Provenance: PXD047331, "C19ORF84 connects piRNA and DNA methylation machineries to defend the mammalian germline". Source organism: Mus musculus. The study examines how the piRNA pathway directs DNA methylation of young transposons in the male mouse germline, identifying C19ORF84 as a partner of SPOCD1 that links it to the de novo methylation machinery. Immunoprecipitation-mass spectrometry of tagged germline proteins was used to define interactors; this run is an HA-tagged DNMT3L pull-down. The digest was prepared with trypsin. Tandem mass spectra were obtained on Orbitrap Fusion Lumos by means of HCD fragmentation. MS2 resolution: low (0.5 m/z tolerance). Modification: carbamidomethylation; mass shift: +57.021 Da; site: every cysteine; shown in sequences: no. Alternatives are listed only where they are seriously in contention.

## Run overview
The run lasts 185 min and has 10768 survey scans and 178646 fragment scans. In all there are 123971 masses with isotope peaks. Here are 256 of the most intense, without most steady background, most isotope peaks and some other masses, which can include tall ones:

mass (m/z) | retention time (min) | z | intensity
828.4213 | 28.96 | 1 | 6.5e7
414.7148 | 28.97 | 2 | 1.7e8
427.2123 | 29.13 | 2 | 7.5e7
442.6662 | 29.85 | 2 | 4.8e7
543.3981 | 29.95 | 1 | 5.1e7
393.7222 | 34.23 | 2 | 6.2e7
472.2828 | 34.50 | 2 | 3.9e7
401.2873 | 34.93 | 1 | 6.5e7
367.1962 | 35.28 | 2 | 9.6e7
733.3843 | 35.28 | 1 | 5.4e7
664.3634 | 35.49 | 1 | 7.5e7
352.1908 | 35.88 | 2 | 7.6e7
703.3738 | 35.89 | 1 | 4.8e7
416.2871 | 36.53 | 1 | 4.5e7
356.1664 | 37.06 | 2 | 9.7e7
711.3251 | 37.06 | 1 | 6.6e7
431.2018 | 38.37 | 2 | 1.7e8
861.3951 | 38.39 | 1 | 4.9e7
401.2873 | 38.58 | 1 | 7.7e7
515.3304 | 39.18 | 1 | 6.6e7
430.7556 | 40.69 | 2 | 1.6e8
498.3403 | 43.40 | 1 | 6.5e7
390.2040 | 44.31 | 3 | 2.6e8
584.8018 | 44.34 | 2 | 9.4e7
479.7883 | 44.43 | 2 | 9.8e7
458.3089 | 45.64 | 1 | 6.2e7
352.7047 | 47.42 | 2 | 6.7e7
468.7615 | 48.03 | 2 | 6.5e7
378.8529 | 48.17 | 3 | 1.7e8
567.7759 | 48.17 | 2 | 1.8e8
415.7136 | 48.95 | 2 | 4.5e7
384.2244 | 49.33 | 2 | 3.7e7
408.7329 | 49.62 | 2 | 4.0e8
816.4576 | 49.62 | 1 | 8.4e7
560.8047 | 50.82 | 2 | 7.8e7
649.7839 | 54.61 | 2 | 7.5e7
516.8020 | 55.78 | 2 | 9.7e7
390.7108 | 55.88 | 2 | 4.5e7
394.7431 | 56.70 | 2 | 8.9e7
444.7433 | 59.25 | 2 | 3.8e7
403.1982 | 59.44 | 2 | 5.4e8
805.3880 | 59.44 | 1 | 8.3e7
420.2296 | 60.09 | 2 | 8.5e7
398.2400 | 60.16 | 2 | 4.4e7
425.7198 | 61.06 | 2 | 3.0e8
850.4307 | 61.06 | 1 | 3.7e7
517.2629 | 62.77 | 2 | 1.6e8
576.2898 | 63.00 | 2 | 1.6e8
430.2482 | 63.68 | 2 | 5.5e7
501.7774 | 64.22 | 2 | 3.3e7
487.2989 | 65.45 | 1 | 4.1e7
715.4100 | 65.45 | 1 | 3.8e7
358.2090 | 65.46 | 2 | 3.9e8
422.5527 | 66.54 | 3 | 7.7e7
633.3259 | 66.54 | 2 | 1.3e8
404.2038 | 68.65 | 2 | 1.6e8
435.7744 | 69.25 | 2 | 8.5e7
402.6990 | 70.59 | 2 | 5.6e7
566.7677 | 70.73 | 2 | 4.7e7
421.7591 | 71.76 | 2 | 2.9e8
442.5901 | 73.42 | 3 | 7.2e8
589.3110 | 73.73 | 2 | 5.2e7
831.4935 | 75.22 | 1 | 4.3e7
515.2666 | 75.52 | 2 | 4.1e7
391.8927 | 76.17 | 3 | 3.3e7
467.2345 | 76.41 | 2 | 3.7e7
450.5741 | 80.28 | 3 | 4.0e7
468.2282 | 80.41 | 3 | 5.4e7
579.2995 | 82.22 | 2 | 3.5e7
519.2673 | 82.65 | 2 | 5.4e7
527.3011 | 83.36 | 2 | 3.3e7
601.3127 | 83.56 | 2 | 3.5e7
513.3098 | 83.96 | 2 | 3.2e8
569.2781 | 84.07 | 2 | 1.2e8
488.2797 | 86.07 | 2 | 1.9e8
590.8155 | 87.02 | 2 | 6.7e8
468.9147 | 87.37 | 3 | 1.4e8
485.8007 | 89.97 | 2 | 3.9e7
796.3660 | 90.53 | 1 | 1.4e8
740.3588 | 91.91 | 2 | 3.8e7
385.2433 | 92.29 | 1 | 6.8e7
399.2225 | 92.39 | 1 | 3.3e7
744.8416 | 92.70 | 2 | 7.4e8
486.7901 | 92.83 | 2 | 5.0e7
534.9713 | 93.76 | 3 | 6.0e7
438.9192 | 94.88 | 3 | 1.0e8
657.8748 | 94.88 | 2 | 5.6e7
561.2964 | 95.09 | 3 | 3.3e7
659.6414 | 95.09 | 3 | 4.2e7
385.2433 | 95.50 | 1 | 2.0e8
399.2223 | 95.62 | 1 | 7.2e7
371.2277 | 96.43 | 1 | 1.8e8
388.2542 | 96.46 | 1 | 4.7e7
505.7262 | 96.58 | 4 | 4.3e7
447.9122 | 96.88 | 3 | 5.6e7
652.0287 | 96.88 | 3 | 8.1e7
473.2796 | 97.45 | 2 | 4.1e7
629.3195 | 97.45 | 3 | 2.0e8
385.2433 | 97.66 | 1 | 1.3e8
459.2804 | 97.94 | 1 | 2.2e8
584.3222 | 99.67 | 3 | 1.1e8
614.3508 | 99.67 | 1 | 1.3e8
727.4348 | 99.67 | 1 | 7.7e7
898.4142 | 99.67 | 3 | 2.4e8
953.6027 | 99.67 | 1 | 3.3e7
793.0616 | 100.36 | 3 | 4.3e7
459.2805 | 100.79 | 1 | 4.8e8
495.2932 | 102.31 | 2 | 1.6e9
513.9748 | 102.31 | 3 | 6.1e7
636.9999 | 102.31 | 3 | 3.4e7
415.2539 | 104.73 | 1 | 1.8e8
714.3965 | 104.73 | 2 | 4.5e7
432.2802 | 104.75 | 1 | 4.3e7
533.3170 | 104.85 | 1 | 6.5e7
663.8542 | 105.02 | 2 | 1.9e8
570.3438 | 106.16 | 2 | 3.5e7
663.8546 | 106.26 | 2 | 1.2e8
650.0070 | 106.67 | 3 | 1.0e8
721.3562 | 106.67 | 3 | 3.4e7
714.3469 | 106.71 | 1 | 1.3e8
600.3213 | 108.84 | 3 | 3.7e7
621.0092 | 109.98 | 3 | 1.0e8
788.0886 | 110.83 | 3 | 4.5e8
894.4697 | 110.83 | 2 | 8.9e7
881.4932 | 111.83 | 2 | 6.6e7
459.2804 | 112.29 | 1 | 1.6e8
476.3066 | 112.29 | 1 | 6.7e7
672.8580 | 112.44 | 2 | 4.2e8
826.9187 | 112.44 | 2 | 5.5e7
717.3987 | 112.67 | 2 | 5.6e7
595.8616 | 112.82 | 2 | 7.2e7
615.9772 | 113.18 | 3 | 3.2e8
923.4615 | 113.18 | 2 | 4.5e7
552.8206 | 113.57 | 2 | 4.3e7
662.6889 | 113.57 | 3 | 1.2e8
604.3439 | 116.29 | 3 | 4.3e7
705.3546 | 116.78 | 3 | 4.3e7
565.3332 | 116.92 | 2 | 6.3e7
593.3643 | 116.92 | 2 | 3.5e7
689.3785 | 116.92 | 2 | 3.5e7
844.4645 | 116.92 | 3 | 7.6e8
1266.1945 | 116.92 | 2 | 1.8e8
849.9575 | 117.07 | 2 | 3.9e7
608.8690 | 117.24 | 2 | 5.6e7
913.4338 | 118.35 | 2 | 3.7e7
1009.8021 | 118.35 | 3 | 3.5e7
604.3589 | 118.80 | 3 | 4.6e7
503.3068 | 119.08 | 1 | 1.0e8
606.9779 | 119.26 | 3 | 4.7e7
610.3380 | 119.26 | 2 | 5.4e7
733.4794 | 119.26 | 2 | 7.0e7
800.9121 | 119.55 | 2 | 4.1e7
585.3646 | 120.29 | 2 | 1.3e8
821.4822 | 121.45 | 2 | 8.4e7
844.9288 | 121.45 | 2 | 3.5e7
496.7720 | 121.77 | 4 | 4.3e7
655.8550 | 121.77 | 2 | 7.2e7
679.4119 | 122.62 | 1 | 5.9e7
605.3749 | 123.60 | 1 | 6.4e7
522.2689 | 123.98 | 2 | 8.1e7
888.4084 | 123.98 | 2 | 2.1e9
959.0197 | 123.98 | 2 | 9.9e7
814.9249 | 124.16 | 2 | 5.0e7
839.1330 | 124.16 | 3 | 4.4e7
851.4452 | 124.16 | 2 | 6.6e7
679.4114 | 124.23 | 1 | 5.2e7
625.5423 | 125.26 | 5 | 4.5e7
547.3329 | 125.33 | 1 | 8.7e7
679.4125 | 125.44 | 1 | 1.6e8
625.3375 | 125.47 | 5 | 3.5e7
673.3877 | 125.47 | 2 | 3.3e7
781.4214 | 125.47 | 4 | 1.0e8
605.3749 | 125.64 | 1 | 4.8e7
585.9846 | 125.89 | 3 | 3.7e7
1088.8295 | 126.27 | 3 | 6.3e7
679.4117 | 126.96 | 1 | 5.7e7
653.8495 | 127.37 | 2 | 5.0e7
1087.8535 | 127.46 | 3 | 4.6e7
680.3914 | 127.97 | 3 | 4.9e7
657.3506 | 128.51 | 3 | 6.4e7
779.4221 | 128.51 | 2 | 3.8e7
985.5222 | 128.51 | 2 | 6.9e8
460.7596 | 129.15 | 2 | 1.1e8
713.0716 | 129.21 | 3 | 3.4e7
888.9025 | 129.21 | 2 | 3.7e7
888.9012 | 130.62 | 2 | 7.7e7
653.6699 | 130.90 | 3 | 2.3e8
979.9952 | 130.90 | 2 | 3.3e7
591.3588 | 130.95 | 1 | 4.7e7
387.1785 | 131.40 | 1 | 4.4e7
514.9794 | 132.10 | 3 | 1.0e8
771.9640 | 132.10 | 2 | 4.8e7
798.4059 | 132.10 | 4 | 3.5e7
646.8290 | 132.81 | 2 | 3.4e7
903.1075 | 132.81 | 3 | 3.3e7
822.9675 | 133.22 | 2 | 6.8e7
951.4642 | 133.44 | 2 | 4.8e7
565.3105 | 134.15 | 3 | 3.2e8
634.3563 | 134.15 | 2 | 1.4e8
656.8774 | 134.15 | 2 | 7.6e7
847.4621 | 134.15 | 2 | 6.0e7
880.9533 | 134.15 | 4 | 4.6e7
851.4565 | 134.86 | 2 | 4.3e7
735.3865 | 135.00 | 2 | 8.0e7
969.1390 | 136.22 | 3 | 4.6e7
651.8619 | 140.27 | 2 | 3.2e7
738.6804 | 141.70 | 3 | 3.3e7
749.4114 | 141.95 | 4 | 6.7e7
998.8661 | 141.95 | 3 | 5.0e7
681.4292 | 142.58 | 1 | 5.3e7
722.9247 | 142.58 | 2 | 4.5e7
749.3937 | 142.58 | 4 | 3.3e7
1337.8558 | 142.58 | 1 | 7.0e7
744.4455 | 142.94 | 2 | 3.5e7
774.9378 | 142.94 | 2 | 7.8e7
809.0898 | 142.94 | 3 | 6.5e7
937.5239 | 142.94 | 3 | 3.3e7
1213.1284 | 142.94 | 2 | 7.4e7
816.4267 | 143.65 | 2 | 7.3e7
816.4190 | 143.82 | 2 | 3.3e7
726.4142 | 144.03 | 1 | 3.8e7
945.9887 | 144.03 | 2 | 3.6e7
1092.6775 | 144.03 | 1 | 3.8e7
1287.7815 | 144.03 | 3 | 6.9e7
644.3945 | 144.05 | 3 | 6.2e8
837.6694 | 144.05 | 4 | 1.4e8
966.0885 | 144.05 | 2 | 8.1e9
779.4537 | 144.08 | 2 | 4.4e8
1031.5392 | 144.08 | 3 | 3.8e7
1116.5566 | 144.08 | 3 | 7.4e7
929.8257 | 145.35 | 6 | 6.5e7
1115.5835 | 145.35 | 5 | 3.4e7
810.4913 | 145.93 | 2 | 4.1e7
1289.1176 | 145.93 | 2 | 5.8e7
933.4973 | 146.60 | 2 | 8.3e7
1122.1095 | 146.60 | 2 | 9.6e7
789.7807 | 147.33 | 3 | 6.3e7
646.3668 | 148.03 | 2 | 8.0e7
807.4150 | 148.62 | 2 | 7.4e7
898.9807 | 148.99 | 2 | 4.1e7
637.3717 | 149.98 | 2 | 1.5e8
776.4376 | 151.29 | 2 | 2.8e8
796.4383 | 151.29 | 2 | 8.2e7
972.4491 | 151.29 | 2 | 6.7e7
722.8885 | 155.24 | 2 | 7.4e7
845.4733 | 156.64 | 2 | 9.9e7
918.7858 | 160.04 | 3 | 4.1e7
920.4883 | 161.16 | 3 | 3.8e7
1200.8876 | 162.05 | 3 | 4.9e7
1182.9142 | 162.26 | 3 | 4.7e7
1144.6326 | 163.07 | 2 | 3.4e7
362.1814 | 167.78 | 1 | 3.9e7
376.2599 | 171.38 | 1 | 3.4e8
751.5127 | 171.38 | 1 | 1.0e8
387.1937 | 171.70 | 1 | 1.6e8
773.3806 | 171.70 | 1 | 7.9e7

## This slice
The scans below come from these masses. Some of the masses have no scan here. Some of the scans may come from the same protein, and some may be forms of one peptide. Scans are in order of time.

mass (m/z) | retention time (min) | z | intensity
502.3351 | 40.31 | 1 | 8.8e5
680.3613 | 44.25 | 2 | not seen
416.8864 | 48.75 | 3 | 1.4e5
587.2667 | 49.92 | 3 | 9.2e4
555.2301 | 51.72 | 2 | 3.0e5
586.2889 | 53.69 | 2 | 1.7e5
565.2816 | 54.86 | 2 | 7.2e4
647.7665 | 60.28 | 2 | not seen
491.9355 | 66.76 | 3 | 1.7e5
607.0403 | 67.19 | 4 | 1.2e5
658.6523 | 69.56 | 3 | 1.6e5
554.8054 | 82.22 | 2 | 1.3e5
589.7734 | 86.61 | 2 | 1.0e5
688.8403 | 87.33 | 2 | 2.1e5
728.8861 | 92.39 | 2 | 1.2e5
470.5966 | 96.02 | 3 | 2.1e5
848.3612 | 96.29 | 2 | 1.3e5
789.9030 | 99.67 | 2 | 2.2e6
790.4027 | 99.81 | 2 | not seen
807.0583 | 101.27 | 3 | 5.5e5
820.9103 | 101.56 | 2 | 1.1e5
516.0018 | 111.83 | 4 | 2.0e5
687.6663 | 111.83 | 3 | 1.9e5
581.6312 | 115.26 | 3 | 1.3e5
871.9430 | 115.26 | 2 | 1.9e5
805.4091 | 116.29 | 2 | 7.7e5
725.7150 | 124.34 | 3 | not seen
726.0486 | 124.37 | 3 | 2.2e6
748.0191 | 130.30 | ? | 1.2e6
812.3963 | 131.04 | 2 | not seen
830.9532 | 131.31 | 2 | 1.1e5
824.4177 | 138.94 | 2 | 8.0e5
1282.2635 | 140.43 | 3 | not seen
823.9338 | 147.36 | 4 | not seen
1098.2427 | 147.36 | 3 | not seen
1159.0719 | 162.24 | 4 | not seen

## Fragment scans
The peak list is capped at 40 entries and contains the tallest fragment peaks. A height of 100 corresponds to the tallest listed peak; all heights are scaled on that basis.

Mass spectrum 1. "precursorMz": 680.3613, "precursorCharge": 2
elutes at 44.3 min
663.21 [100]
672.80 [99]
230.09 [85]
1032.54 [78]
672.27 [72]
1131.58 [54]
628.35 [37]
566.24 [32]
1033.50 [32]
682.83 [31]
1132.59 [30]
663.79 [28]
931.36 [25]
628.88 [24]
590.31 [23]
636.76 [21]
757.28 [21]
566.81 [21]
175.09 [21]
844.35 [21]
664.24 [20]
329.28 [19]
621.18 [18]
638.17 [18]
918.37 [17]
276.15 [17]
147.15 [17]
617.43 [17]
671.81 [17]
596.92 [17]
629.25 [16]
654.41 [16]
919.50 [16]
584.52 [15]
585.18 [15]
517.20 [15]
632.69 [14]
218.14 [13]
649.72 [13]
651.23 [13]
Peak identities: no assignments
Ranking: not identified

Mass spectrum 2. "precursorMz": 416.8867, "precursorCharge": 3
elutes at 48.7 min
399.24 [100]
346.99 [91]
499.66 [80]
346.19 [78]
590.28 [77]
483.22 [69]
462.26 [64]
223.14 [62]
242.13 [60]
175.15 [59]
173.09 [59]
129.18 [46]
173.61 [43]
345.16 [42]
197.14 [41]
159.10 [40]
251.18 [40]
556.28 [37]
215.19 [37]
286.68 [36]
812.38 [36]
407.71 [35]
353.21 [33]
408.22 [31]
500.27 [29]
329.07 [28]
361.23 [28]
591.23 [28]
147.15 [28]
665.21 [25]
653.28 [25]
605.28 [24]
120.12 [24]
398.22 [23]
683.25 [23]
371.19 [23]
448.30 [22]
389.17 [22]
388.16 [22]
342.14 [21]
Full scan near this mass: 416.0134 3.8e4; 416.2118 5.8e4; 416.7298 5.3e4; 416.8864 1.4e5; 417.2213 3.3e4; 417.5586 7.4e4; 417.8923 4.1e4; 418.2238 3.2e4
Peak identities: 173.61 [y3^2+] | 175.15 [y1] | 223.14 [a2] | 242.13 [y4^2+] | 251.18 [b2] | 329.07 [y3-17] | 342.14 [y6^2+] | 346.19 [y3] | 371.19 [y10^3+] | 483.22 [y4] | 499.66 [y9^2+] | 556.28 [y10^2+] | 653.28 [b6] | 683.25 [y6] | 812.38 [y7]
Ranking: {"HISVESLHGNR": 0.99}

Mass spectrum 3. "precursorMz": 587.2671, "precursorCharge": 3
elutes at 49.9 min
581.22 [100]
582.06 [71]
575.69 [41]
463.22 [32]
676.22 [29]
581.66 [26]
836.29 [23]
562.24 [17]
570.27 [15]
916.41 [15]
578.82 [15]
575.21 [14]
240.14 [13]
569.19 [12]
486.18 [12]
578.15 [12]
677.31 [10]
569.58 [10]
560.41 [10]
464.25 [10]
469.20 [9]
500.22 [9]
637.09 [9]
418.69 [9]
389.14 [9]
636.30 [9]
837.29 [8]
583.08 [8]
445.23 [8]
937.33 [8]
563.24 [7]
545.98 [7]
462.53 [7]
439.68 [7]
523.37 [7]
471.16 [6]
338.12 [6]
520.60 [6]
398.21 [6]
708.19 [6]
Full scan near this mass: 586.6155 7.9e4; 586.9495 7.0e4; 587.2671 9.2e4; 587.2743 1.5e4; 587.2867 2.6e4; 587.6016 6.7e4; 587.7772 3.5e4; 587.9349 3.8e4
Peak identities: 338.12 [b3] | 418.69 [y6^2+] | 445.23 [y3-18] | 463.22 [y3] | 464.25 [y3 isotope] | 469.20 [y7^2+] | 520.60 [y12^3+] | 562.24 [y4] | 563.24 [y4 isotope] | 578.15 [b5-17] | 581.22 [precursor-18^3+] | 676.22 [y5] | 677.31 [y5 isotope] | 836.29 [y6] | 837.29 [y6 isotope] | 937.33 [y7]
Ranking: {"EAHKEDITCNVCQR": 0.99}

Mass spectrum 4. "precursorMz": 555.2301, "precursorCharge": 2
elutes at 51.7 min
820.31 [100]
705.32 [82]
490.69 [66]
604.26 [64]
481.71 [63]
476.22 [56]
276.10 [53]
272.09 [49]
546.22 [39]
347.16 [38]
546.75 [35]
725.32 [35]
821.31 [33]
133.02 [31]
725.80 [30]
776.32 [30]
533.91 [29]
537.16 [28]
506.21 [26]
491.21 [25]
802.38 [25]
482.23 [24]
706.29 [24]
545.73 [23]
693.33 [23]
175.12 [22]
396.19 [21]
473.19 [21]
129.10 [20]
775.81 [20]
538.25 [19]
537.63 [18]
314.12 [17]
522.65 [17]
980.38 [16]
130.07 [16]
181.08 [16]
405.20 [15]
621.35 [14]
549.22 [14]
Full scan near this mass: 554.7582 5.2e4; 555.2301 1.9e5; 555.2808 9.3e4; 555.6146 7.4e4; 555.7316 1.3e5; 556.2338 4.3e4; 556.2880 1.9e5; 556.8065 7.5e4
Peak identities: 175.12 [y1] | 272.09 [b2-18] | 276.10 [y2] | 347.16 [y3] | 405.20 [b3] | 476.22 [y4] | 490.69 [y8^2+] | 506.21 [b4] | 546.22 [precursor-18^2+] | 604.26 [y5] | 705.32 [y6] | 706.29 [y6 isotope] | 802.38 [y7-18] | 820.31 [y7] | 821.31 [y7 isotope] | 980.38 [y8]
Ranking: {"[Acetyl]-SCDTQEATR": 0.99}

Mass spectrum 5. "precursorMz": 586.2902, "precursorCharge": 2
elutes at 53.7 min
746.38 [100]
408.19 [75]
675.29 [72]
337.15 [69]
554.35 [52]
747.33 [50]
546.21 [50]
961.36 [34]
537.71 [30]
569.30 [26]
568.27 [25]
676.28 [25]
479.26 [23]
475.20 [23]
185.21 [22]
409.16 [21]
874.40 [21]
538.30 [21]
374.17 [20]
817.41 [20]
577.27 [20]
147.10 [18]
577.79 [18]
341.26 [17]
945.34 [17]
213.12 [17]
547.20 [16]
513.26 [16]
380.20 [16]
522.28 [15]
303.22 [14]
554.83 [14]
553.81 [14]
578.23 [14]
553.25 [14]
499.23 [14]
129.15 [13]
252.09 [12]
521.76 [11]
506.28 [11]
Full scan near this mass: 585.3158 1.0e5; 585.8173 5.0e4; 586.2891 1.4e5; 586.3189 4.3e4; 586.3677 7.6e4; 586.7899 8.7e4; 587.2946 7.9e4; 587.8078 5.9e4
Peak identities: 303.22 [y3] | 337.15 [b4-18] | 374.17 [y4] | 408.19 [b5-18] | 409.16 [b5-18 isotope] | 475.20 [y5] | 479.26 [b6-18] | 521.76 [y12^2+] | 546.21 [y6] | 547.20 [y6 isotope] | 577.27 [precursor-18^2+] | 675.29 [y7] | 676.28 [y7 isotope] | 746.38 [y8] | 747.33 [y8 isotope] | 817.41 [y9] | 874.40 [y10] | 945.34 [y11]
Ranking: {"EPAGAAEATAAGR": 0.99}

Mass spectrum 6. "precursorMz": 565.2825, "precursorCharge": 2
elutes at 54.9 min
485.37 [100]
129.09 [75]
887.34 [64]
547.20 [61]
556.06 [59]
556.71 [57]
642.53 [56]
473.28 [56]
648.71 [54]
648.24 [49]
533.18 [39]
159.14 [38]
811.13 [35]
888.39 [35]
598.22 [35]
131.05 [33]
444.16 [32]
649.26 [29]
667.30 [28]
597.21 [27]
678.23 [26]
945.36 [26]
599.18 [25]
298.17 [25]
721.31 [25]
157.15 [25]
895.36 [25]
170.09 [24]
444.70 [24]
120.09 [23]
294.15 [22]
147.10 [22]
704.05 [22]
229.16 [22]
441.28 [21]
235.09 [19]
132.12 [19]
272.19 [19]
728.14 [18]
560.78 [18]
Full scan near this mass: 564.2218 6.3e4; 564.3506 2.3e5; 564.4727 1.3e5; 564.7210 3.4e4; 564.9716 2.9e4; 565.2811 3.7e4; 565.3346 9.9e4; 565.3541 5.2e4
Peak identities: 157.15 [a2 or y1-18] | 159.14 [imm W] | 272.19 [b3] | 473.28 [y8^2+] | 533.18 [b6] | 556.06 [precursor-18^2+] | 597.21 [y4] | 945.36 [y8]
Ranking: {"ALSGM[Oxidation]GHVWR": 0.85}

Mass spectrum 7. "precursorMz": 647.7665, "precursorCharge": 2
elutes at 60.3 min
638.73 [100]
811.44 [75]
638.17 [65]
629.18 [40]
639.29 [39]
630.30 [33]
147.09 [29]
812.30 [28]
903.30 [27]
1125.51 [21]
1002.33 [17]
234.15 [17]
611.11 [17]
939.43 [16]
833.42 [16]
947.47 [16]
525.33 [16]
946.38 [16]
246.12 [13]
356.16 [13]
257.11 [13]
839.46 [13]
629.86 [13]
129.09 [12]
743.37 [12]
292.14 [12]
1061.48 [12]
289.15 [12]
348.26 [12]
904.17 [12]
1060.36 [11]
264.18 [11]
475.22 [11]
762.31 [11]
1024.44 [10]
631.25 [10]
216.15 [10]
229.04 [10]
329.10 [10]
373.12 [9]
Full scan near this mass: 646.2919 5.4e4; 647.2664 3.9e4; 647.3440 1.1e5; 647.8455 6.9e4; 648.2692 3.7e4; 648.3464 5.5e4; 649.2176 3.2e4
Peak identities: 129.09 [y1-18] | 147.09 [y1] | 264.18 [a2] | 289.15 [y2-18] | 292.14 [b2] | 373.12 [b3-18] | 475.22 [y4-18] | 743.37 [y6] | 903.30 [y7] | 904.17 [y7 isotope] | 1002.33 [y8]
Ranking: {"QYVCSYEGCK as its M+1 isotope": 0.99}

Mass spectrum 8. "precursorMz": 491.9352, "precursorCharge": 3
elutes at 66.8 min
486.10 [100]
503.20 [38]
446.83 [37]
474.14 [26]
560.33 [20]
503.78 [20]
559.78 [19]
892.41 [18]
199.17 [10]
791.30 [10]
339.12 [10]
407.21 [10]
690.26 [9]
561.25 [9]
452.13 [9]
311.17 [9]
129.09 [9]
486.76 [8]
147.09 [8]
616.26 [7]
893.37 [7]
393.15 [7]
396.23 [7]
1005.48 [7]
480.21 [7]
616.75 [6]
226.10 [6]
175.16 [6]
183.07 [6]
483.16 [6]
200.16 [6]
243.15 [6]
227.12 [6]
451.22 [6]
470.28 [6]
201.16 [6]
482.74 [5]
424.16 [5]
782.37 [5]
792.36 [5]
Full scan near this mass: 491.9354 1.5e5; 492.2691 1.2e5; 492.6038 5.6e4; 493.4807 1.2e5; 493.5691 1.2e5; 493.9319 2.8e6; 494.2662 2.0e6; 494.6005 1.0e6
Peak identities: 175.16 [y1] | 226.10 [b2-17] | 243.15 [b2] | 339.12 [b3-17] | 396.23 [y6^2+] | 446.83 [y7^2+] | 451.22 [b4-18] | 452.13 [b4-17] | 486.10 [precursor-18^3+] | 503.20 [y8^2+] | 559.78 [y9^2+] | 561.25 [y4] | 616.26 [y10^2+] | 690.26 [y5] | 791.30 [y6] | 792.36 [y6 isotope] | 892.41 [y7] | 893.37 [y7 isotope] | 1005.48 [y8]
Ranking: {"QNIIITTEEEKR": 0.99}

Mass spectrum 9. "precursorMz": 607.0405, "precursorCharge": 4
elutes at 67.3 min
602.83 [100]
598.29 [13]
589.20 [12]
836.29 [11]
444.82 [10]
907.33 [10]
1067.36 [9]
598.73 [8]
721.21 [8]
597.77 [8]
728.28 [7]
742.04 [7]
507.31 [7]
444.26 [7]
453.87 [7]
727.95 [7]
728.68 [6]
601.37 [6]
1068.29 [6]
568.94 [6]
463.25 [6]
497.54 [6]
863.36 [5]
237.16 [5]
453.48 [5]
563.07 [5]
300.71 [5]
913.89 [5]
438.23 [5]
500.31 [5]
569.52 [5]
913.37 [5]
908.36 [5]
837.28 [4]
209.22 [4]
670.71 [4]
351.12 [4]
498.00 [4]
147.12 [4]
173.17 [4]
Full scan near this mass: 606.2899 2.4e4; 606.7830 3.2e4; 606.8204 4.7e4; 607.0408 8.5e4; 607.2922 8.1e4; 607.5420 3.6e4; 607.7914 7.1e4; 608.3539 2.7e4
Peak identities: 147.12 [y1] | 237.16 [b2] | 300.71 [b5^2+] | 444.26 [b8^2+] | 463.25 [b4] | 589.20 [y5-17] | 602.83 [precursor-18^4+] | 721.21 [y6] | 836.29 [y7] | 837.28 [y7 isotope] | 863.36 [y15^2+] | 907.33 [y8] | 908.36 [y8 isotope] | 913.89 [y16^2+] | 1067.36 [y9] | 1068.29 [y9 isotope]
Ranking: {"HVLIHTGEKPFVCADDGCNQK": 0.99}

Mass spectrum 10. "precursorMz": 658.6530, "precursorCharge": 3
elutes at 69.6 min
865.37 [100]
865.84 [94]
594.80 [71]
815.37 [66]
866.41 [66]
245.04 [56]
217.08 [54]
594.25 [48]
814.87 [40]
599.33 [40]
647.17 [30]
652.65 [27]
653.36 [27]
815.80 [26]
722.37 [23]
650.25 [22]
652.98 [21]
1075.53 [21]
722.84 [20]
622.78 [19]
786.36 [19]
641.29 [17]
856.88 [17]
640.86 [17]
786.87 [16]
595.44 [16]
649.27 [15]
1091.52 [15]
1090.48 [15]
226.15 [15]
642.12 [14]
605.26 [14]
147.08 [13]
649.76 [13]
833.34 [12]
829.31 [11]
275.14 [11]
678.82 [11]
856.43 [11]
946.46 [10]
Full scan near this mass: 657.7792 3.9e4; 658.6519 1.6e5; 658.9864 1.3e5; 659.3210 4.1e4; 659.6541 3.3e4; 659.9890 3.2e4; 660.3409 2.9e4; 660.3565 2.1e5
Peak identities: 147.08 [y1] | 217.08 [a2] | 245.04 [b2] | 275.14 [y2] | 599.33 [y5] | 622.78 [y10^2+] | 652.65 [precursor-18^3+] | 678.82 [y11^2+] | 722.37 [y12^2+] | 786.36 [y13^2+] | 815.37 [y14^2+] | 829.31 [y7] | 856.43 [y15-18^2+] | 865.37 [y15^2+]
Ranking: {"DETGQSLREETEPQVQK": 0.99}

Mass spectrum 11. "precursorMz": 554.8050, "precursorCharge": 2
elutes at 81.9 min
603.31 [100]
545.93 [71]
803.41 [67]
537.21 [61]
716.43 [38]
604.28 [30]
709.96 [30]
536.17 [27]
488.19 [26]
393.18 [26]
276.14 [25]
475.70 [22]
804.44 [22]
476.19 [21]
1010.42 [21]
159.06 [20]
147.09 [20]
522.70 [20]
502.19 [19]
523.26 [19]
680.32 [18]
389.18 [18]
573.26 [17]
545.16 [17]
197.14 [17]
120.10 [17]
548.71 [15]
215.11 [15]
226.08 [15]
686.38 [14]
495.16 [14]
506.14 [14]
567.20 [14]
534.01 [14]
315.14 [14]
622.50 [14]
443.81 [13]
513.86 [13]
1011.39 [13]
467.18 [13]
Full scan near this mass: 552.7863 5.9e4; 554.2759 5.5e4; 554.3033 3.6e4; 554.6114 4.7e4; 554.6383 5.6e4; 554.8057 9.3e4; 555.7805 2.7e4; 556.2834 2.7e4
Peak identities: 159.06 [b2] | 276.14 [y2] | 389.18 [y3] | 393.18 [b4] | 475.70 [y8^2+] | 488.19 [b5-18] | 502.19 [y4] | 506.14 [b5] | 545.93 [precursor-18^2+] | 603.31 [y5] | 604.28 [y5 isotope] | 716.43 [y6] | 803.41 [y7] | 804.44 [y7 isotope]
Ranking: {"TGM[Oxidation]SITLITR": 0.99}

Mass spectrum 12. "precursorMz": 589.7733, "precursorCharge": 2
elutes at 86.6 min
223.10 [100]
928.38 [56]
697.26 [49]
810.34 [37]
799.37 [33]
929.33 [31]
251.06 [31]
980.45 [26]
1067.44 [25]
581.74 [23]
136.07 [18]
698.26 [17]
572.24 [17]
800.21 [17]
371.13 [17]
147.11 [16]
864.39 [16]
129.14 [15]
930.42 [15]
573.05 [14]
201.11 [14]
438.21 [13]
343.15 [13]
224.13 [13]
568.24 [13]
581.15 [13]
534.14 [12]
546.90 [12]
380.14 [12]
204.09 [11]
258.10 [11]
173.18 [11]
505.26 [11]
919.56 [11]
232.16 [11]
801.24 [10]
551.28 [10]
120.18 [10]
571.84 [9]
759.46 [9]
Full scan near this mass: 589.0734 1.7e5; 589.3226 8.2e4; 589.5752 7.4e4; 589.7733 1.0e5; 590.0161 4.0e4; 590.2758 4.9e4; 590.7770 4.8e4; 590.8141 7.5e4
Peak identities: 120.18 [imm F] | 129.14 [y1-18] | 136.07 [imm Y] | 147.11 [y1] | 204.09 [y2] | 223.10 [a2] | 251.06 [b2] | 380.14 [b3] | 438.21 [y4] | 551.28 [y5] | 799.37 [y7] | 800.21 [y7 isotope] | 810.34 [b7-18] | 928.38 [y8] | 929.33 [y8 isotope]
Ranking: {"SYETM[Oxidation]LSFGK": 0.99}

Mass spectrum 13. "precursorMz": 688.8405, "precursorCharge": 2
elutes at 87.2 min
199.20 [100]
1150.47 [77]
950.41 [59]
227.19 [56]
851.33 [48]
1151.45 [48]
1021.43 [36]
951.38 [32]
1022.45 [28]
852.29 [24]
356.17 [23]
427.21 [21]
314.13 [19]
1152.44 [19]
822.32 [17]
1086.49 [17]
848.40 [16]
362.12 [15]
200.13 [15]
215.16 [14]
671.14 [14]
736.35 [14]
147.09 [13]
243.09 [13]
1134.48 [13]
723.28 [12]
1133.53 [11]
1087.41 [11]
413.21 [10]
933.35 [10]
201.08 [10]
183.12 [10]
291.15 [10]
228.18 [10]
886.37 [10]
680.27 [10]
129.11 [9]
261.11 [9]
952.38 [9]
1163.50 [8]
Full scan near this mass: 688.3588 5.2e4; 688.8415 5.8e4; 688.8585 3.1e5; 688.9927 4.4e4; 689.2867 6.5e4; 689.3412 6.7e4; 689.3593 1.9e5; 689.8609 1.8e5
Peak identities: 129.11 [y1-18] | 147.09 [y1] | 215.16 [a2] | 243.09 [b2] | 314.13 [b3] | 362.12 [y6^2+] | 427.21 [b4] | 723.28 [y6] | 822.32 [y7] | 933.35 [y8-17] | 950.41 [y8] | 951.38 [y8 isotope] | 1134.48 [y10]
Ranking: {"ELALQVEAECSK": 0.98}

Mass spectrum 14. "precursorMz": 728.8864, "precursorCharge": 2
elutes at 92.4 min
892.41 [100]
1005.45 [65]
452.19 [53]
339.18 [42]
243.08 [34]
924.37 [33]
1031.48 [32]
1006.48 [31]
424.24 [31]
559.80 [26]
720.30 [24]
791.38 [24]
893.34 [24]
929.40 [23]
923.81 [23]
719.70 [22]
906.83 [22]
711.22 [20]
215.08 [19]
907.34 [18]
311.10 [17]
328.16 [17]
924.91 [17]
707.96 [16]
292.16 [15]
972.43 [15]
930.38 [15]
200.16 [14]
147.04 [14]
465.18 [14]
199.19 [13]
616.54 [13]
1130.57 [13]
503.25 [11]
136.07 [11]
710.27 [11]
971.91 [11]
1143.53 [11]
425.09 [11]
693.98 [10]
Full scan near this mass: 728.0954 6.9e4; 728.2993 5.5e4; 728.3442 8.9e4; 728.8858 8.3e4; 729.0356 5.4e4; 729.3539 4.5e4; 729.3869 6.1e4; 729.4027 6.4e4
Against scan 8, this peptide measures about 17.03 Da lighter. Shared peaks include that scan's y6, y7, y8, y8^2+, y9^2+ and y10^2+.
Peak identities: 311.10 [a3] | 339.18 [b3] | 424.24 [a4] | 452.19 [b4] | 503.25 [y8^2+] | 559.80 [y9^2+] | 616.54 [y10^2+] | 719.70 [precursor-18^2+] | 791.38 [y6] | 892.41 [y7] | 893.34 [y7 isotope] | 1005.45 [y8] | 1006.48 [y8 isotope]
Ranking: {"[Gln->pyro-Glu]-QNIIITTEEEKR": 0.90}

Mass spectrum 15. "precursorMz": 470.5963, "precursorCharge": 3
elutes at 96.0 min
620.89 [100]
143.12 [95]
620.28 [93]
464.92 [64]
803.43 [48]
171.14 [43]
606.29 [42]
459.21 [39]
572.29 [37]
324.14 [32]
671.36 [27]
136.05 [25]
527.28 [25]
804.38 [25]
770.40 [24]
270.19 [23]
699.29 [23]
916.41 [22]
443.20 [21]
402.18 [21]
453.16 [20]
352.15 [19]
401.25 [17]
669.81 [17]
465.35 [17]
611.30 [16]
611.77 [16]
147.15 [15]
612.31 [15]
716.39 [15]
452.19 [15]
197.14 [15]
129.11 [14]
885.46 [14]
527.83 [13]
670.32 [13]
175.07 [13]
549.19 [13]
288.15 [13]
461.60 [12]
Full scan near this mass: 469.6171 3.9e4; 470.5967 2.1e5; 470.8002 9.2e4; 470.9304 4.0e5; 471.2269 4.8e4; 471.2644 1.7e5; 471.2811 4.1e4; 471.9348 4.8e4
Peak identities: 143.12 [a2] | 171.14 [b2] | 175.07 [y1] | 270.19 [y2-18] | 288.15 [y2] | 352.15 [y9^3+] | 401.25 [y3] | 402.18 [y7^2+] | 459.21 [y8^2+] | 464.92 [precursor-18^3+] | 527.28 [y9^2+] | 611.30 [y5-18 or y11-18^2+] | 620.28 [y11^2+] | 669.81 [y12^2+] | 716.39 [y6] | 803.43 [y7] | 804.38 [y7 isotope] | 916.41 [y8]
Ranking: {"AVADHLSSDLILR": 0.99}

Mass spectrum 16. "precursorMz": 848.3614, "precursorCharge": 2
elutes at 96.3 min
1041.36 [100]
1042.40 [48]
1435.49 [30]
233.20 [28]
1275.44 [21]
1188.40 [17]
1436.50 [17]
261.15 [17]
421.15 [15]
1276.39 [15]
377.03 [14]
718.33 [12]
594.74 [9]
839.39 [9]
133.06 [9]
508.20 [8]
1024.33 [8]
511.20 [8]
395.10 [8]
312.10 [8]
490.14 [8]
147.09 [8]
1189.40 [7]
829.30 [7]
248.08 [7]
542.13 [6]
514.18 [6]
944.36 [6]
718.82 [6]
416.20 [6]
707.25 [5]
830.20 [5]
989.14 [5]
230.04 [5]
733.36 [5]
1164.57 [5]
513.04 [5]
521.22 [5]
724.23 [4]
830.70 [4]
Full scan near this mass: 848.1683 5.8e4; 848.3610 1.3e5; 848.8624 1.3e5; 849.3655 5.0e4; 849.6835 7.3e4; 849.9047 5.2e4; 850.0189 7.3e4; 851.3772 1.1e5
Peak identities: 147.09 [y1] | 233.20 [a2] | 261.15 [y2 or b2] | 421.15 [b3] | 490.14 [b4-18] | 508.20 [b4] | 511.20 [y4] | 521.22 [y9^2+] | 594.74 [y10^2+] | 718.33 [y12^2+] | 724.23 [a6] | 829.30 [y7] | 839.39 [precursor-18^2+] | 944.36 [y8] | 1024.33 [y9-17] | 1041.36 [y9] | 1042.40 [y9 isotope] | 1188.40 [y10] | 1189.40 [y10 isotope] | 1275.44 [y11] | 1276.39 [y11 isotope] | 1435.49 [y12 or b12]
Ranking: {"FICSFPDCSASYNK": 0.99}

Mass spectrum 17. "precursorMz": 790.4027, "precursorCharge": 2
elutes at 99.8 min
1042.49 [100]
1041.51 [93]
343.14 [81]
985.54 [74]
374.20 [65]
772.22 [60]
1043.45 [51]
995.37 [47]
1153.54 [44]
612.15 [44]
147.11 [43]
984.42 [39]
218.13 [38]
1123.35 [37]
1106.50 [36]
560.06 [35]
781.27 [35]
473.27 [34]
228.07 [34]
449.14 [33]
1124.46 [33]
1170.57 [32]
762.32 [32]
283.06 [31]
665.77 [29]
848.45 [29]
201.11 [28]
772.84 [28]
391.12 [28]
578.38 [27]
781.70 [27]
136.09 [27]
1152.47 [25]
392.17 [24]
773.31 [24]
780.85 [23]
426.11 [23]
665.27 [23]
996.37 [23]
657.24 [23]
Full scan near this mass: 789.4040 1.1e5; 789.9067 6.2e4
Peak identities: 147.11 [y1] | 228.07 [b2] | 343.14 [b3] | 374.20 [y3] | 473.27 [y4] | 780.85 [precursor-18^2+] | 781.70 [precursor-17^2+] | 848.45 [y7] | 995.37 [y8] | 996.37 [y8 isotope] | 1106.50 [b9] | 1123.35 [y9] | 1124.46 [y9 isotope]
Ranking: {"LNDLQM[Oxidation]NNFVNLK as its M+1 isotope": 0.99}

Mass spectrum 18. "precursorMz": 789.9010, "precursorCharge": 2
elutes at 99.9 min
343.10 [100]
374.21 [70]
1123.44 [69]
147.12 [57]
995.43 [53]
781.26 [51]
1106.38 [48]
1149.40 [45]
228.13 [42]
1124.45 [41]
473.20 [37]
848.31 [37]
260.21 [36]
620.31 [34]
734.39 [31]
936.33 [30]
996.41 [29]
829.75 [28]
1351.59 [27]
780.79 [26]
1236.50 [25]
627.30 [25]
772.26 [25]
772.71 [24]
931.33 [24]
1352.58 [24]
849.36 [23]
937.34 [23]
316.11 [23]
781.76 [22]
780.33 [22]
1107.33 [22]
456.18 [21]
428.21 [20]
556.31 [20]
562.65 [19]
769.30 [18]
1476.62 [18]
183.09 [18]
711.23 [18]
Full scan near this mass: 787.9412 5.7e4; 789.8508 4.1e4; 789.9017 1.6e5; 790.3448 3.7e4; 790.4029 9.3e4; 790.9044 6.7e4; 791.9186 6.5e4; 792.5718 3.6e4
Peak identities: 147.12 [y1] | 228.13 [b2] | 260.21 [y2] | 343.10 [b3] | 374.21 [y3] | 428.21 [a4] | 456.18 [b4] | 473.20 [y4] | 556.31 [a5] | 562.65 [y9^2+] | 620.31 [y5] | 734.39 [y6] | 781.26 [precursor-18^2+] | 848.31 [y7] | 849.36 [y7 isotope] | 931.33 [a8] | 995.43 [y8] | 996.41 [y8 isotope] | 1106.38 [b9] | 1107.33 [b9 isotope] | 1123.44 [y9] | 1124.45 [y9 isotope] | 1236.50 [y10] | 1351.59 [y11] | 1352.58 [y11 isotope]
Ranking: {"LNDLQM[Oxidation]NNFVNLK": 0.99}

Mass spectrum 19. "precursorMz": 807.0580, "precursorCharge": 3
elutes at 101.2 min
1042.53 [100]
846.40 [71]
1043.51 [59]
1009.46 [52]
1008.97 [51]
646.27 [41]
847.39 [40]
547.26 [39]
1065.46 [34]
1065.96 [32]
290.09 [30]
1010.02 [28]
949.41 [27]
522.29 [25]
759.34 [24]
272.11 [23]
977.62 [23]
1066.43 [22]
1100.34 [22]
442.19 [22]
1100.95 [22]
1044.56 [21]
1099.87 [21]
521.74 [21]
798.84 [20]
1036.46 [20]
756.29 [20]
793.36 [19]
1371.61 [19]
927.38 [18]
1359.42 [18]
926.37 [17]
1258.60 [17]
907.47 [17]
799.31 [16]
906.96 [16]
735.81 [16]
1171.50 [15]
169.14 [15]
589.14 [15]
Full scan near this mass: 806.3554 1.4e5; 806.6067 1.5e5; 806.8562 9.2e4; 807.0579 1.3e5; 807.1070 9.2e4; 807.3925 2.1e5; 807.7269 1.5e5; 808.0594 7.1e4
Peak identities: 272.11 [b2-18] | 290.09 [b2] | 442.19 [b4-18] | 522.29 [y10^2+] | 547.26 [y5] | 589.14 [b5-18] | 646.27 [y6] | 735.81 [y14^2+] | 759.34 [y7] | 793.36 [y15^2+] | 846.40 [y8] | 847.39 [y8 isotope] | 907.47 [y17^2+] | 927.38 [y9-18] | 949.41 [b8] | 1009.46 [y19^2+] | 1036.46 [b19-17^2+ or b19-18^2+] | 1042.53 [y10] | 1043.51 [y10 isotope] | 1065.46 [y20^2+] | 1171.50 [y11] | 1359.42 [b12-18]
Ranking: {"ECLGM[Oxidation]NLDGNKEPVSLVESGVR": 0.99}

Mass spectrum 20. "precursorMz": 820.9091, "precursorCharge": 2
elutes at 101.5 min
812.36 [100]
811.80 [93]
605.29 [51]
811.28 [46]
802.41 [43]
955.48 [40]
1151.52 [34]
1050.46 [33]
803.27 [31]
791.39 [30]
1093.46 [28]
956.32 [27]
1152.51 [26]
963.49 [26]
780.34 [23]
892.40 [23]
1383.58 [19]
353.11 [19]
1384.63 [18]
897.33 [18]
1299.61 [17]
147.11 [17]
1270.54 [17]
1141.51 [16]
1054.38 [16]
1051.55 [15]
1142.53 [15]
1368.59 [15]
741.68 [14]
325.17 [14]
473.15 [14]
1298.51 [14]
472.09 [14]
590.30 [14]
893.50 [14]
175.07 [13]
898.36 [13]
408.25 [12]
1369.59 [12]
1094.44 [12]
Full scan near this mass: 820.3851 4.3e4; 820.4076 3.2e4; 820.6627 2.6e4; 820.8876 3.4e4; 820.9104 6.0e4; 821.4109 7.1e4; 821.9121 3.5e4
Peak identities: 175.07 [y1] | 325.17 [b3-18] | 472.09 [b4-18] | 473.15 [b4-17] | 605.29 [y5] | 791.39 [y6] | 811.80 [precursor-18^2+] | 892.40 [y7] | 893.50 [y7 isotope] | 963.49 [y8] | 1050.46 [y9] | 1051.55 [y9 isotope] | 1151.52 [y10] | 1152.51 [y10 isotope] | 1298.51 [y11]
Ranking: {"QTIM[Oxidation]TSATWPYAVR": 0.99}

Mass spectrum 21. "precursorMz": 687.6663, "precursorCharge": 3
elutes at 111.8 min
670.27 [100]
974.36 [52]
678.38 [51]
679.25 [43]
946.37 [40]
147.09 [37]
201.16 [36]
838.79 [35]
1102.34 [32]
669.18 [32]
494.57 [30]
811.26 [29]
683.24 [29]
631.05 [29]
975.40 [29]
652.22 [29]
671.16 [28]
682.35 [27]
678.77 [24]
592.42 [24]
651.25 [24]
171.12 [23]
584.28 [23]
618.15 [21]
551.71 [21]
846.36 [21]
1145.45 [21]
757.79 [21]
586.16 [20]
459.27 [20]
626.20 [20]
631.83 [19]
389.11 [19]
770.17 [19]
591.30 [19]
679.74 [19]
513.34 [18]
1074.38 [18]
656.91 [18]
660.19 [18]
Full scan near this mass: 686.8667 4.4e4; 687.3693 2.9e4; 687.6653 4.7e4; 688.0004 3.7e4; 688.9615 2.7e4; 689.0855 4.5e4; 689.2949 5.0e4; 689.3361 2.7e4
Peak identities: 171.12 [b2] | 494.57 [b9^2+] | 626.20 [b11^2+] | 631.05 [y15^3+] | 683.24 [b12^2+] | 770.17 [y12^2+] | 811.26 [y6] | 838.79 [y13^2+] | 946.37 [y15^2+] | 974.36 [y7] | 975.40 [y7 isotope]
Ranking: {"GLDVHDITHVYNYDFPR": 0.90}

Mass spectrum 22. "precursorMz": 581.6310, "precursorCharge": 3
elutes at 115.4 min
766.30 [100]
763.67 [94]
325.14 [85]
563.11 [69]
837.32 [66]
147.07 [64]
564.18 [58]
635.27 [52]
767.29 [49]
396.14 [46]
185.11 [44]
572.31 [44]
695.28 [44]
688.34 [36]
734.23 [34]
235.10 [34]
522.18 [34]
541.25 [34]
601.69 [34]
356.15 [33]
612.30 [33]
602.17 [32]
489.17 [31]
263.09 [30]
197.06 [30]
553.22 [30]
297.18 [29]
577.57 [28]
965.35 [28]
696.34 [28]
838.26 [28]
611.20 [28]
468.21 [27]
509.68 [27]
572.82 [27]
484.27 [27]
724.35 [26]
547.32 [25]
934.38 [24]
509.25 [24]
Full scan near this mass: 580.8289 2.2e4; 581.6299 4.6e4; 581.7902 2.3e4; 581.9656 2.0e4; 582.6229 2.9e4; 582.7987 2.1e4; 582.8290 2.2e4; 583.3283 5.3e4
Peak identities: 489.17 [y8^2+] | 522.18 [y4] | 541.25 [b5] | 553.22 [y9^2+] | 601.69 [y10^2+] | 611.20 [b11^2+] | 635.27 [y5] | 734.23 [y6]
Ranking: {"ANQNIPEELVLM[Oxidation]AER": 0.90}

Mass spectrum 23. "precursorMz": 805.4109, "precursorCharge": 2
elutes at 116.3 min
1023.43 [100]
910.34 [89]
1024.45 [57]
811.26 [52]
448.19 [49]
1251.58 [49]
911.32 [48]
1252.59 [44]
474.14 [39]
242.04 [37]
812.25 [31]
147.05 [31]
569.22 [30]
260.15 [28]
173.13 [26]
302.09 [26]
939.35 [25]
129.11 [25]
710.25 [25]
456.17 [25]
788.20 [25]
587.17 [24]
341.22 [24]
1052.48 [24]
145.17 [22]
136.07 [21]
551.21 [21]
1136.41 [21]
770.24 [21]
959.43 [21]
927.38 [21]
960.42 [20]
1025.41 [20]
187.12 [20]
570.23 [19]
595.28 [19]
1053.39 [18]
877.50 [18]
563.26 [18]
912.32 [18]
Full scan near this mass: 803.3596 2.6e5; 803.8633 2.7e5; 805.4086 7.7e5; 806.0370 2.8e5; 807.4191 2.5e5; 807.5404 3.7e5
Peak identities: 129.11 [y1-18] | 145.17 [a2] | 147.05 [y1] | 173.13 [b2] | 187.12 [y2-17] | 242.04 [b3-18] | 260.15 [b3] | 341.22 [b4-18] | 448.19 [y4] | 456.17 [b5-18] | 474.14 [b5] | 569.22 [b6-18] | 587.17 [b6] | 595.28 [y5] | 710.25 [y6] | 811.26 [y7] | 812.25 [y7 isotope] | 910.34 [y8] | 911.32 [y8 isotope] | 1023.43 [y9] | 1024.45 [y9 isotope] | 1136.41 [y10] | 1251.58 [y11] | 1252.59 [y11 isotope]
Ranking: {"TASVDIIVTDM[Oxidation]PFGK": 0.99}

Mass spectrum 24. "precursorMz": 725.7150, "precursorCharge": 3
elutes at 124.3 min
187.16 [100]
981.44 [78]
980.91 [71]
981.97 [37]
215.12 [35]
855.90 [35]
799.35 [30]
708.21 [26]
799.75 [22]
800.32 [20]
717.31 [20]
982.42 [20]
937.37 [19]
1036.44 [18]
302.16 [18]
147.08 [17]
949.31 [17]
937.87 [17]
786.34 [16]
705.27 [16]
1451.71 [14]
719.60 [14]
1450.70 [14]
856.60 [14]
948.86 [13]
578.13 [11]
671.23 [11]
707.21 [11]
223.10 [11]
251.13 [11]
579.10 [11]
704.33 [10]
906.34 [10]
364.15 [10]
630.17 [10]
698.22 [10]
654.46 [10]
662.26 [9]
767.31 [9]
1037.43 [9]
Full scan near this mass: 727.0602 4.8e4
Peak identities: 187.16 [a2] | 215.12 [b2] | 302.16 [b3] | 578.13 [b5] | 654.46 [y17^3+] | 671.23 [y6] | 707.21 [b6-18] | 717.31 [y13-17^2+ or y13-18^2+] | 786.34 [y7] | 799.35 [y14^2+] | 855.90 [y15^2+] | 937.37 [y16^2+] | 981.44 [y17^2+] | 1036.44 [y9] | 1450.70 [y13] | 1451.71 [y13 isotope]
Ranking: {"TLSYLM[Oxidation]PGFIHLDSQPLAR": 0.99}

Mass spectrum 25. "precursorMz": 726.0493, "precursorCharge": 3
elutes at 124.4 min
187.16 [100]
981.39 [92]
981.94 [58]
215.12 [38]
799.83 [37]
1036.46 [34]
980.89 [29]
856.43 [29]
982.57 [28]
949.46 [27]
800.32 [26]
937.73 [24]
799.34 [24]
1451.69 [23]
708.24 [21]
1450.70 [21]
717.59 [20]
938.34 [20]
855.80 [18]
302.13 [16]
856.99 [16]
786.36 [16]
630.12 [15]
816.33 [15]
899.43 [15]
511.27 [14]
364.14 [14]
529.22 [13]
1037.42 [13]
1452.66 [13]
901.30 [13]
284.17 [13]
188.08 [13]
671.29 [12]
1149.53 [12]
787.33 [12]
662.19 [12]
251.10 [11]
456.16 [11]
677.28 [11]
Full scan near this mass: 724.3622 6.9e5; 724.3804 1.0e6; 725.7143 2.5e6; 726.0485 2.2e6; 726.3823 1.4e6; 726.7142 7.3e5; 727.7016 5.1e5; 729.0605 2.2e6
Peak identities: 187.16 [a2] | 215.12 [b2] | 284.17 [b3-18] | 302.13 [b3] | 456.16 [y4] | 671.29 [y6] | 677.28 [y12^2+] | 786.36 [y7] | 799.83 [y14^2+] | 856.43 [y15^2+] | 899.43 [y8] | 937.73 [y16^2+] | 981.39 [y17^2+] | 1036.46 [y9] | 1149.53 [y10] | 1450.70 [y13]
Ranking: {"TLSYLM[Oxidation]PGFIHLDSQPLAR as its M+1 isotope": 0.85, "TLSYLMP[Oxidation]GFIHLDSQPLAR as its M+1 isotope": 0.10}

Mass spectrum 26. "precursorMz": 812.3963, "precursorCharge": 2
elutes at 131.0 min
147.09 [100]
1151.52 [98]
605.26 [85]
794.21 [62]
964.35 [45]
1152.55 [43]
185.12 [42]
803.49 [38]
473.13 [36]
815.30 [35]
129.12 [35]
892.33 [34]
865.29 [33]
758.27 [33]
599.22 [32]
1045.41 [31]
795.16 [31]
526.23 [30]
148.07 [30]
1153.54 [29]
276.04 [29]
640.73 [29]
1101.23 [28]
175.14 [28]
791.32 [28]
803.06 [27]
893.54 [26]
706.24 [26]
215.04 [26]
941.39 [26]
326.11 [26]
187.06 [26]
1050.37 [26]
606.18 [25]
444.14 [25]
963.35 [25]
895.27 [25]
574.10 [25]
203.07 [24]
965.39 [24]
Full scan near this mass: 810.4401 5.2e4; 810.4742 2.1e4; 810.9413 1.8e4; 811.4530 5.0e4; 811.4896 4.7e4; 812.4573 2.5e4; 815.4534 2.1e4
Against scan 20, this peptide measures about 17.03 Da lighter. The peaks in common include that scan's y1, y5, y6, y7, y8, y9 and y10.
Peak identities: 175.14 [y1] | 185.12 [a2] | 326.11 [b3] | 473.13 [b4] | 526.23 [y9^2+] | 574.10 [b5] | 605.26 [y5] | 606.18 [y5 isotope] | 640.73 [y11-18^2+] | 706.24 [y12^2+] | 791.32 [y6] | 803.49 [precursor-18^2+] | 815.30 [b8-18] | 892.33 [y7] | 963.35 [y8] | 1050.37 [y9] | 1151.52 [y10] | 1152.55 [y10 isotope]
Ranking: {"[Gln->pyro-Glu]-QTIM[Oxidation]TSATWPYAVR": 0.99}

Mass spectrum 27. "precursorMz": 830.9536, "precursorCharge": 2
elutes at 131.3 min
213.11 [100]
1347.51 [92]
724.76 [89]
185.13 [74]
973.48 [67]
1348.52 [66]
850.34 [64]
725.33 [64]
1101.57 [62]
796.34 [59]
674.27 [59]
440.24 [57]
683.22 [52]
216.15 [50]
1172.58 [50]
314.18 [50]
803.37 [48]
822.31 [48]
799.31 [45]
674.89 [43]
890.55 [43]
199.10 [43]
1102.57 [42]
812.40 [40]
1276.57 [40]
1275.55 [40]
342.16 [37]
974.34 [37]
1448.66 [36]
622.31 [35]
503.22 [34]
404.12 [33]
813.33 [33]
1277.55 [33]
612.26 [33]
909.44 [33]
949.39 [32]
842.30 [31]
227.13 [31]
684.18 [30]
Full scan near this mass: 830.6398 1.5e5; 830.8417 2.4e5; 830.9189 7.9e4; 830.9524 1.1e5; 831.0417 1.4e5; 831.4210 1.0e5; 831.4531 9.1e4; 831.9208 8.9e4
Peak identities: 314.18 [a3] | 342.16 [b3] | 803.37 [y9] | 822.31 [precursor-18^2+] | 973.48 [y11] | 974.34 [y11 isotope] | 1101.57 [y12] | 1102.57 [y12 isotope] | 1172.58 [y13]
Ranking: {"DLLM[Oxidation]AQGLSASALGGLK": 0.90}

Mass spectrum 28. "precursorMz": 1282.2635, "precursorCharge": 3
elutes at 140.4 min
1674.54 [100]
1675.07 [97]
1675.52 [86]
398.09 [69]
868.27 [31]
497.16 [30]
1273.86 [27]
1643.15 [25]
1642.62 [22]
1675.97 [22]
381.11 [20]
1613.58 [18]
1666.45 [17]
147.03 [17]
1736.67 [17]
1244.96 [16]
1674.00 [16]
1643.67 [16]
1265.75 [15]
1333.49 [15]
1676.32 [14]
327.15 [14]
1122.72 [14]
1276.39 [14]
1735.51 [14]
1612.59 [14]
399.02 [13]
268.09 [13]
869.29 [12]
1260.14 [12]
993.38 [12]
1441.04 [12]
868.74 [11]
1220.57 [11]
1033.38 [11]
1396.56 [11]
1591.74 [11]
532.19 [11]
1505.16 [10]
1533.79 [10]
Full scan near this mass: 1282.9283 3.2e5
Peak identities: 327.15 [b3] | 381.11 [b4-17] | 398.09 [b4] | 399.02 [b4 isotope] | 497.16 [b5] | 868.27 [y14^2+] | 993.38 [y8] | 1674.54 [y30^2+] | 1735.51 [y14] | 1736.67 [y14 isotope]
Ranking: {"DNPAVPENAGPPGHIVGDEEIPENCLEQLEM[Oxidation]GFPR as its M+1 isotope": 0.50, "DNPAVPENAGPPGHIVGDEEIPEN[Deamidated]CLEQLEM[Oxidation]GFPR": 0.05}

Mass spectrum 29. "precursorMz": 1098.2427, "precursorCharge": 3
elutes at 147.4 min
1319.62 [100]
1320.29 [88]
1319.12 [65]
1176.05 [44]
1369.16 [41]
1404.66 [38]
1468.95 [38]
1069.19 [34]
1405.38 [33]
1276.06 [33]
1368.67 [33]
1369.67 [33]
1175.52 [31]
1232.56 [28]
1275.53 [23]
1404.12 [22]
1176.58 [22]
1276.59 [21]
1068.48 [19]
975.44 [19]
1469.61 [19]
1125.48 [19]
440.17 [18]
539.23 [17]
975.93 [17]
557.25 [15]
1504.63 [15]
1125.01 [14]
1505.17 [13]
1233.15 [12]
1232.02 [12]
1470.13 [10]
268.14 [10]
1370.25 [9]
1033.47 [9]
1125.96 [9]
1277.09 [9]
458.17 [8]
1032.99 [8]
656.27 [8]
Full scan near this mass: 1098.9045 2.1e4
Peak identities: 268.14 [b3-18] | 458.17 [a5] | 539.23 [b6-18 or y16-18^3+] | 557.25 [b6] | 656.27 [b7] | 975.93 [y19^2+] | 1033.47 [y20^2+] | 1068.48 [y21^2+ or b22^2+] | 1125.48 [y22^2+] | 1176.05 [y23^2+] | 1232.56 [y24^2+] | 1276.06 [y25^2+] | 1319.62 [y26^2+] | 1369.16 [y27^2+] | 1404.66 [y28^2+] | 1468.95 [y29^2+] | 1504.63 [y14 or y30^2+]
Ranking: {"VSVAEAVSSLTIADAFVGACEGPAPPRPALPSR": 0.90}

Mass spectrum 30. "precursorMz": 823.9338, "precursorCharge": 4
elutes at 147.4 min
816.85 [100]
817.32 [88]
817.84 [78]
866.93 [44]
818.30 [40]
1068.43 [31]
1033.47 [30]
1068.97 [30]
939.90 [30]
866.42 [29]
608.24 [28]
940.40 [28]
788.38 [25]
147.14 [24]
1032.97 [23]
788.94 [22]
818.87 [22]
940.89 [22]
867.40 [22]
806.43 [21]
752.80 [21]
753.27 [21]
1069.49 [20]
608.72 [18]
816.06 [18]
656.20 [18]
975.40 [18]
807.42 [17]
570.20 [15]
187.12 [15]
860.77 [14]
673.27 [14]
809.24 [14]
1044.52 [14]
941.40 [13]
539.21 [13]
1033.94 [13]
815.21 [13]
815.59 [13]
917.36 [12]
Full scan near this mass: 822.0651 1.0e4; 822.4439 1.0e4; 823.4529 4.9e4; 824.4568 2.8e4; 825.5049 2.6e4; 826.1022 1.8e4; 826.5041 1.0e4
Peak identities: 187.12 [b2] | 539.21 [b6-18 or y16-18^3+] | 656.20 [b7] | 752.80 [y14^2+] | 788.38 [y15^2+] | 816.85 [y16^2+] | 866.93 [y17^2+] | 939.90 [y18^2+] | 975.40 [y19^2+ or b20^2+] | 1033.47 [y20^2+] | 1044.52 [b11] | 1068.97 [y21^2+]
Ranking: {"VSVAEAVSSLTIADAFVGACEGPAPPRPALPSR": 0.90}

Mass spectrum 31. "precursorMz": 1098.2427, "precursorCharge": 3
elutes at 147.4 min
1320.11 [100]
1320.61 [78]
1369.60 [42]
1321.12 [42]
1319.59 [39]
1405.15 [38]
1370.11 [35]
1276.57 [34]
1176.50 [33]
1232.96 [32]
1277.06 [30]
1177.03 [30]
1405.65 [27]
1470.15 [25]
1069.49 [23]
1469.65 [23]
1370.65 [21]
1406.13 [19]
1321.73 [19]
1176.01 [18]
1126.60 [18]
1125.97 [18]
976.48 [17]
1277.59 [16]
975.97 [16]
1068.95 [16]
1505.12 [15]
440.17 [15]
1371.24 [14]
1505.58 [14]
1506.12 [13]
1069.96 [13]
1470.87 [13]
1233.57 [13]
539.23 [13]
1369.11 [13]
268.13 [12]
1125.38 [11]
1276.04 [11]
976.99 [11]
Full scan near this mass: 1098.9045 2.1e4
Same precursor as scan 29 and at about the same time. The peaks in common include scan 29's y19^2+, y22^2+, y23^2+, y25^2+, y26^2+ and y27^2+.
Peak identities: 268.13 [b3-18] | 539.23 [b6-18 or y16-18^3+] | 975.97 [y19^2+] | 1068.95 [y21^2+] | 1125.38 [y22^2+] | 1176.01 [y23^2+] | 1276.04 [y25^2+] | 1319.59 [y26^2+] | 1369.11 [y27^2+]
Ranking: {"VSVAEAVSSLTIADAFVGACEGPAPPRPALPSR": 0.90}

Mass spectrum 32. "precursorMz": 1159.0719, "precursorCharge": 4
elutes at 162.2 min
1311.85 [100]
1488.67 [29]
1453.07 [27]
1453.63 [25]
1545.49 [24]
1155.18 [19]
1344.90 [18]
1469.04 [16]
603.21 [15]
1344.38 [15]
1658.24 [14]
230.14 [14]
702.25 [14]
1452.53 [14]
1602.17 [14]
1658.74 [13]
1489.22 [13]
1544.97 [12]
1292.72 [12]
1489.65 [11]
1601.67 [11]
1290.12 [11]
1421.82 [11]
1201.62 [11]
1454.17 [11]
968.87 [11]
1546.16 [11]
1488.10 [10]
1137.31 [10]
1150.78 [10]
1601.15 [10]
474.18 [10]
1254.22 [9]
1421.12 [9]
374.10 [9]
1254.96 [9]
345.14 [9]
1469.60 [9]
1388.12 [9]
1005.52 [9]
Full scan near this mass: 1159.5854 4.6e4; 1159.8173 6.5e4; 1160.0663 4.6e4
Peak identities: no assignments
Ranking: none found

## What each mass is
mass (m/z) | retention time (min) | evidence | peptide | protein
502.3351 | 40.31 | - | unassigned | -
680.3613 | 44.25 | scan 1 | unassigned | -
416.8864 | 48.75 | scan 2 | HISVESLHGNR | Ddx43
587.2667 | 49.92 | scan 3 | EAHKEDITCNVCQR | Gtf3a
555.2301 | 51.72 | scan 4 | [Acetyl]-SCDTQEATR | Thumpd3
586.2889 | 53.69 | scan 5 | EPAGAAEATAAGR | Ddx43
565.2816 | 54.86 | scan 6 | ALSGM[Oxidation]GHVWR | Thumpd3
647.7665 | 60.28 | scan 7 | QYVCSYEGCK as its M+1 isotope | Gtf3a
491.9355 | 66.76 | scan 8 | QNIIITTEEEKR | Ddx43
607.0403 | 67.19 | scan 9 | HVLIHTGEKPFVCADDGCNQK | Gtf3a
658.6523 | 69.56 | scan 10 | DETGQSLREETEPQVQK | Thumpd3
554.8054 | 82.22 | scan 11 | TGM[Oxidation]SITLITR | Ddx43
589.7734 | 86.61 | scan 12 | SYETM[Oxidation]LSFGK | Reep4
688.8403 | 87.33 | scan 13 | ELALQVEAECSK | Ddx43
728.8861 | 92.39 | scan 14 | [Gln->pyro-Glu]-QNIIITTEEEKR | Ddx43
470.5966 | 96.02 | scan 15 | AVADHLSSDLILR | Ddx43
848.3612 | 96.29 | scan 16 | FICSFPDCSASYNK | Gtf3a
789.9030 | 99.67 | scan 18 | LNDLQM[Oxidation]NNFVNLK | Ddx43
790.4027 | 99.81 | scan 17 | LNDLQM[Oxidation]NNFVNLK as its M+1 isotope | Ddx43
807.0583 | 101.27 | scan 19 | ECLGM[Oxidation]NLDGNKEPVSLVESGVR | Thumpd3
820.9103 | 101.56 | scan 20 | QTIM[Oxidation]TSATWPYAVR | Ddx43
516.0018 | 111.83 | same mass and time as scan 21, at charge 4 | GLDVHDITHVYNYDFPR | Ddx43
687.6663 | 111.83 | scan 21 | GLDVHDITHVYNYDFPR | Ddx43
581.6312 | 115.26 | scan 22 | ANQNIPEELVLM[Oxidation]AER | Ddx43
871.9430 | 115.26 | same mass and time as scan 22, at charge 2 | ANQNIPEELVLM[Oxidation]AER | Ddx43
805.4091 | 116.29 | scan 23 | TASVDIIVTDM[Oxidation]PFGK | Thumpd3
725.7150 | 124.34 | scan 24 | TLSYLM[Oxidation]PGFIHLDSQPLAR | Ddx43
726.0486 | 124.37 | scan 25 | TLSYLM[Oxidation]PGFIHLDSQPLAR as its M+1 isotope (site uncertain) | Ddx43
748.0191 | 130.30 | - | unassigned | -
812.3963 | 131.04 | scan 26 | [Gln->pyro-Glu]-QTIM[Oxidation]TSATWPYAVR | Ddx43
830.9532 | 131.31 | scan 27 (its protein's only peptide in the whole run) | DLLM[Oxidation]AQGLSASALGGLK | Kif1c (rests on one peptide)
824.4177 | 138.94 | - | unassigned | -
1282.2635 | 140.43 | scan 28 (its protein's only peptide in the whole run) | DNPAVPENAGPPGHIVGDEEIPENCLEQLEM[Oxidation]GFPR as its M+1 isotope (only a guess) | Lrrc41, if the peptide is right (rests on one peptide)
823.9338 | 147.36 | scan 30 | VSVAEAVSSLTIADAFVGACEGPAPPRPALPSR | Gtf3a
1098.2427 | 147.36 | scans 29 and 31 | VSVAEAVSSLTIADAFVGACEGPAPPRPALPSR | Gtf3a
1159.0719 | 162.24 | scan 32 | unassigned | -

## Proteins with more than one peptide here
- Scans 2, 5, 8, 11, 13, 14, 15, 17, 18, 20, 21, 22, 24, 25 and 26: 11 peptides of RNA helicase (Ddx43, D3Z6P9). These scans cover residues 52-64, 291-309, 325-336, 374-386, 420-433, 461-472, 496-519, 548-564, 582-591 and 607-621 of its 646 residues.
- Scans 3, 7, 9, 16, 29, 30 and 31: 5 peptides of Transcription factor IIIA (Gtf3a, Q8VHT7). These scans cover residues 5-51, 88-108, 129-138 and 209-222 of its 364 residues.
- Scans 4, 6, 10, 19 and 23: 5 peptides of tRNA (guanine(6)-N(2))-methyltransferase THUMP3 (Thumpd3, P97770). These scans cover residues 2-32, 212-228, 399-413 and 456-465 of its 505 residues.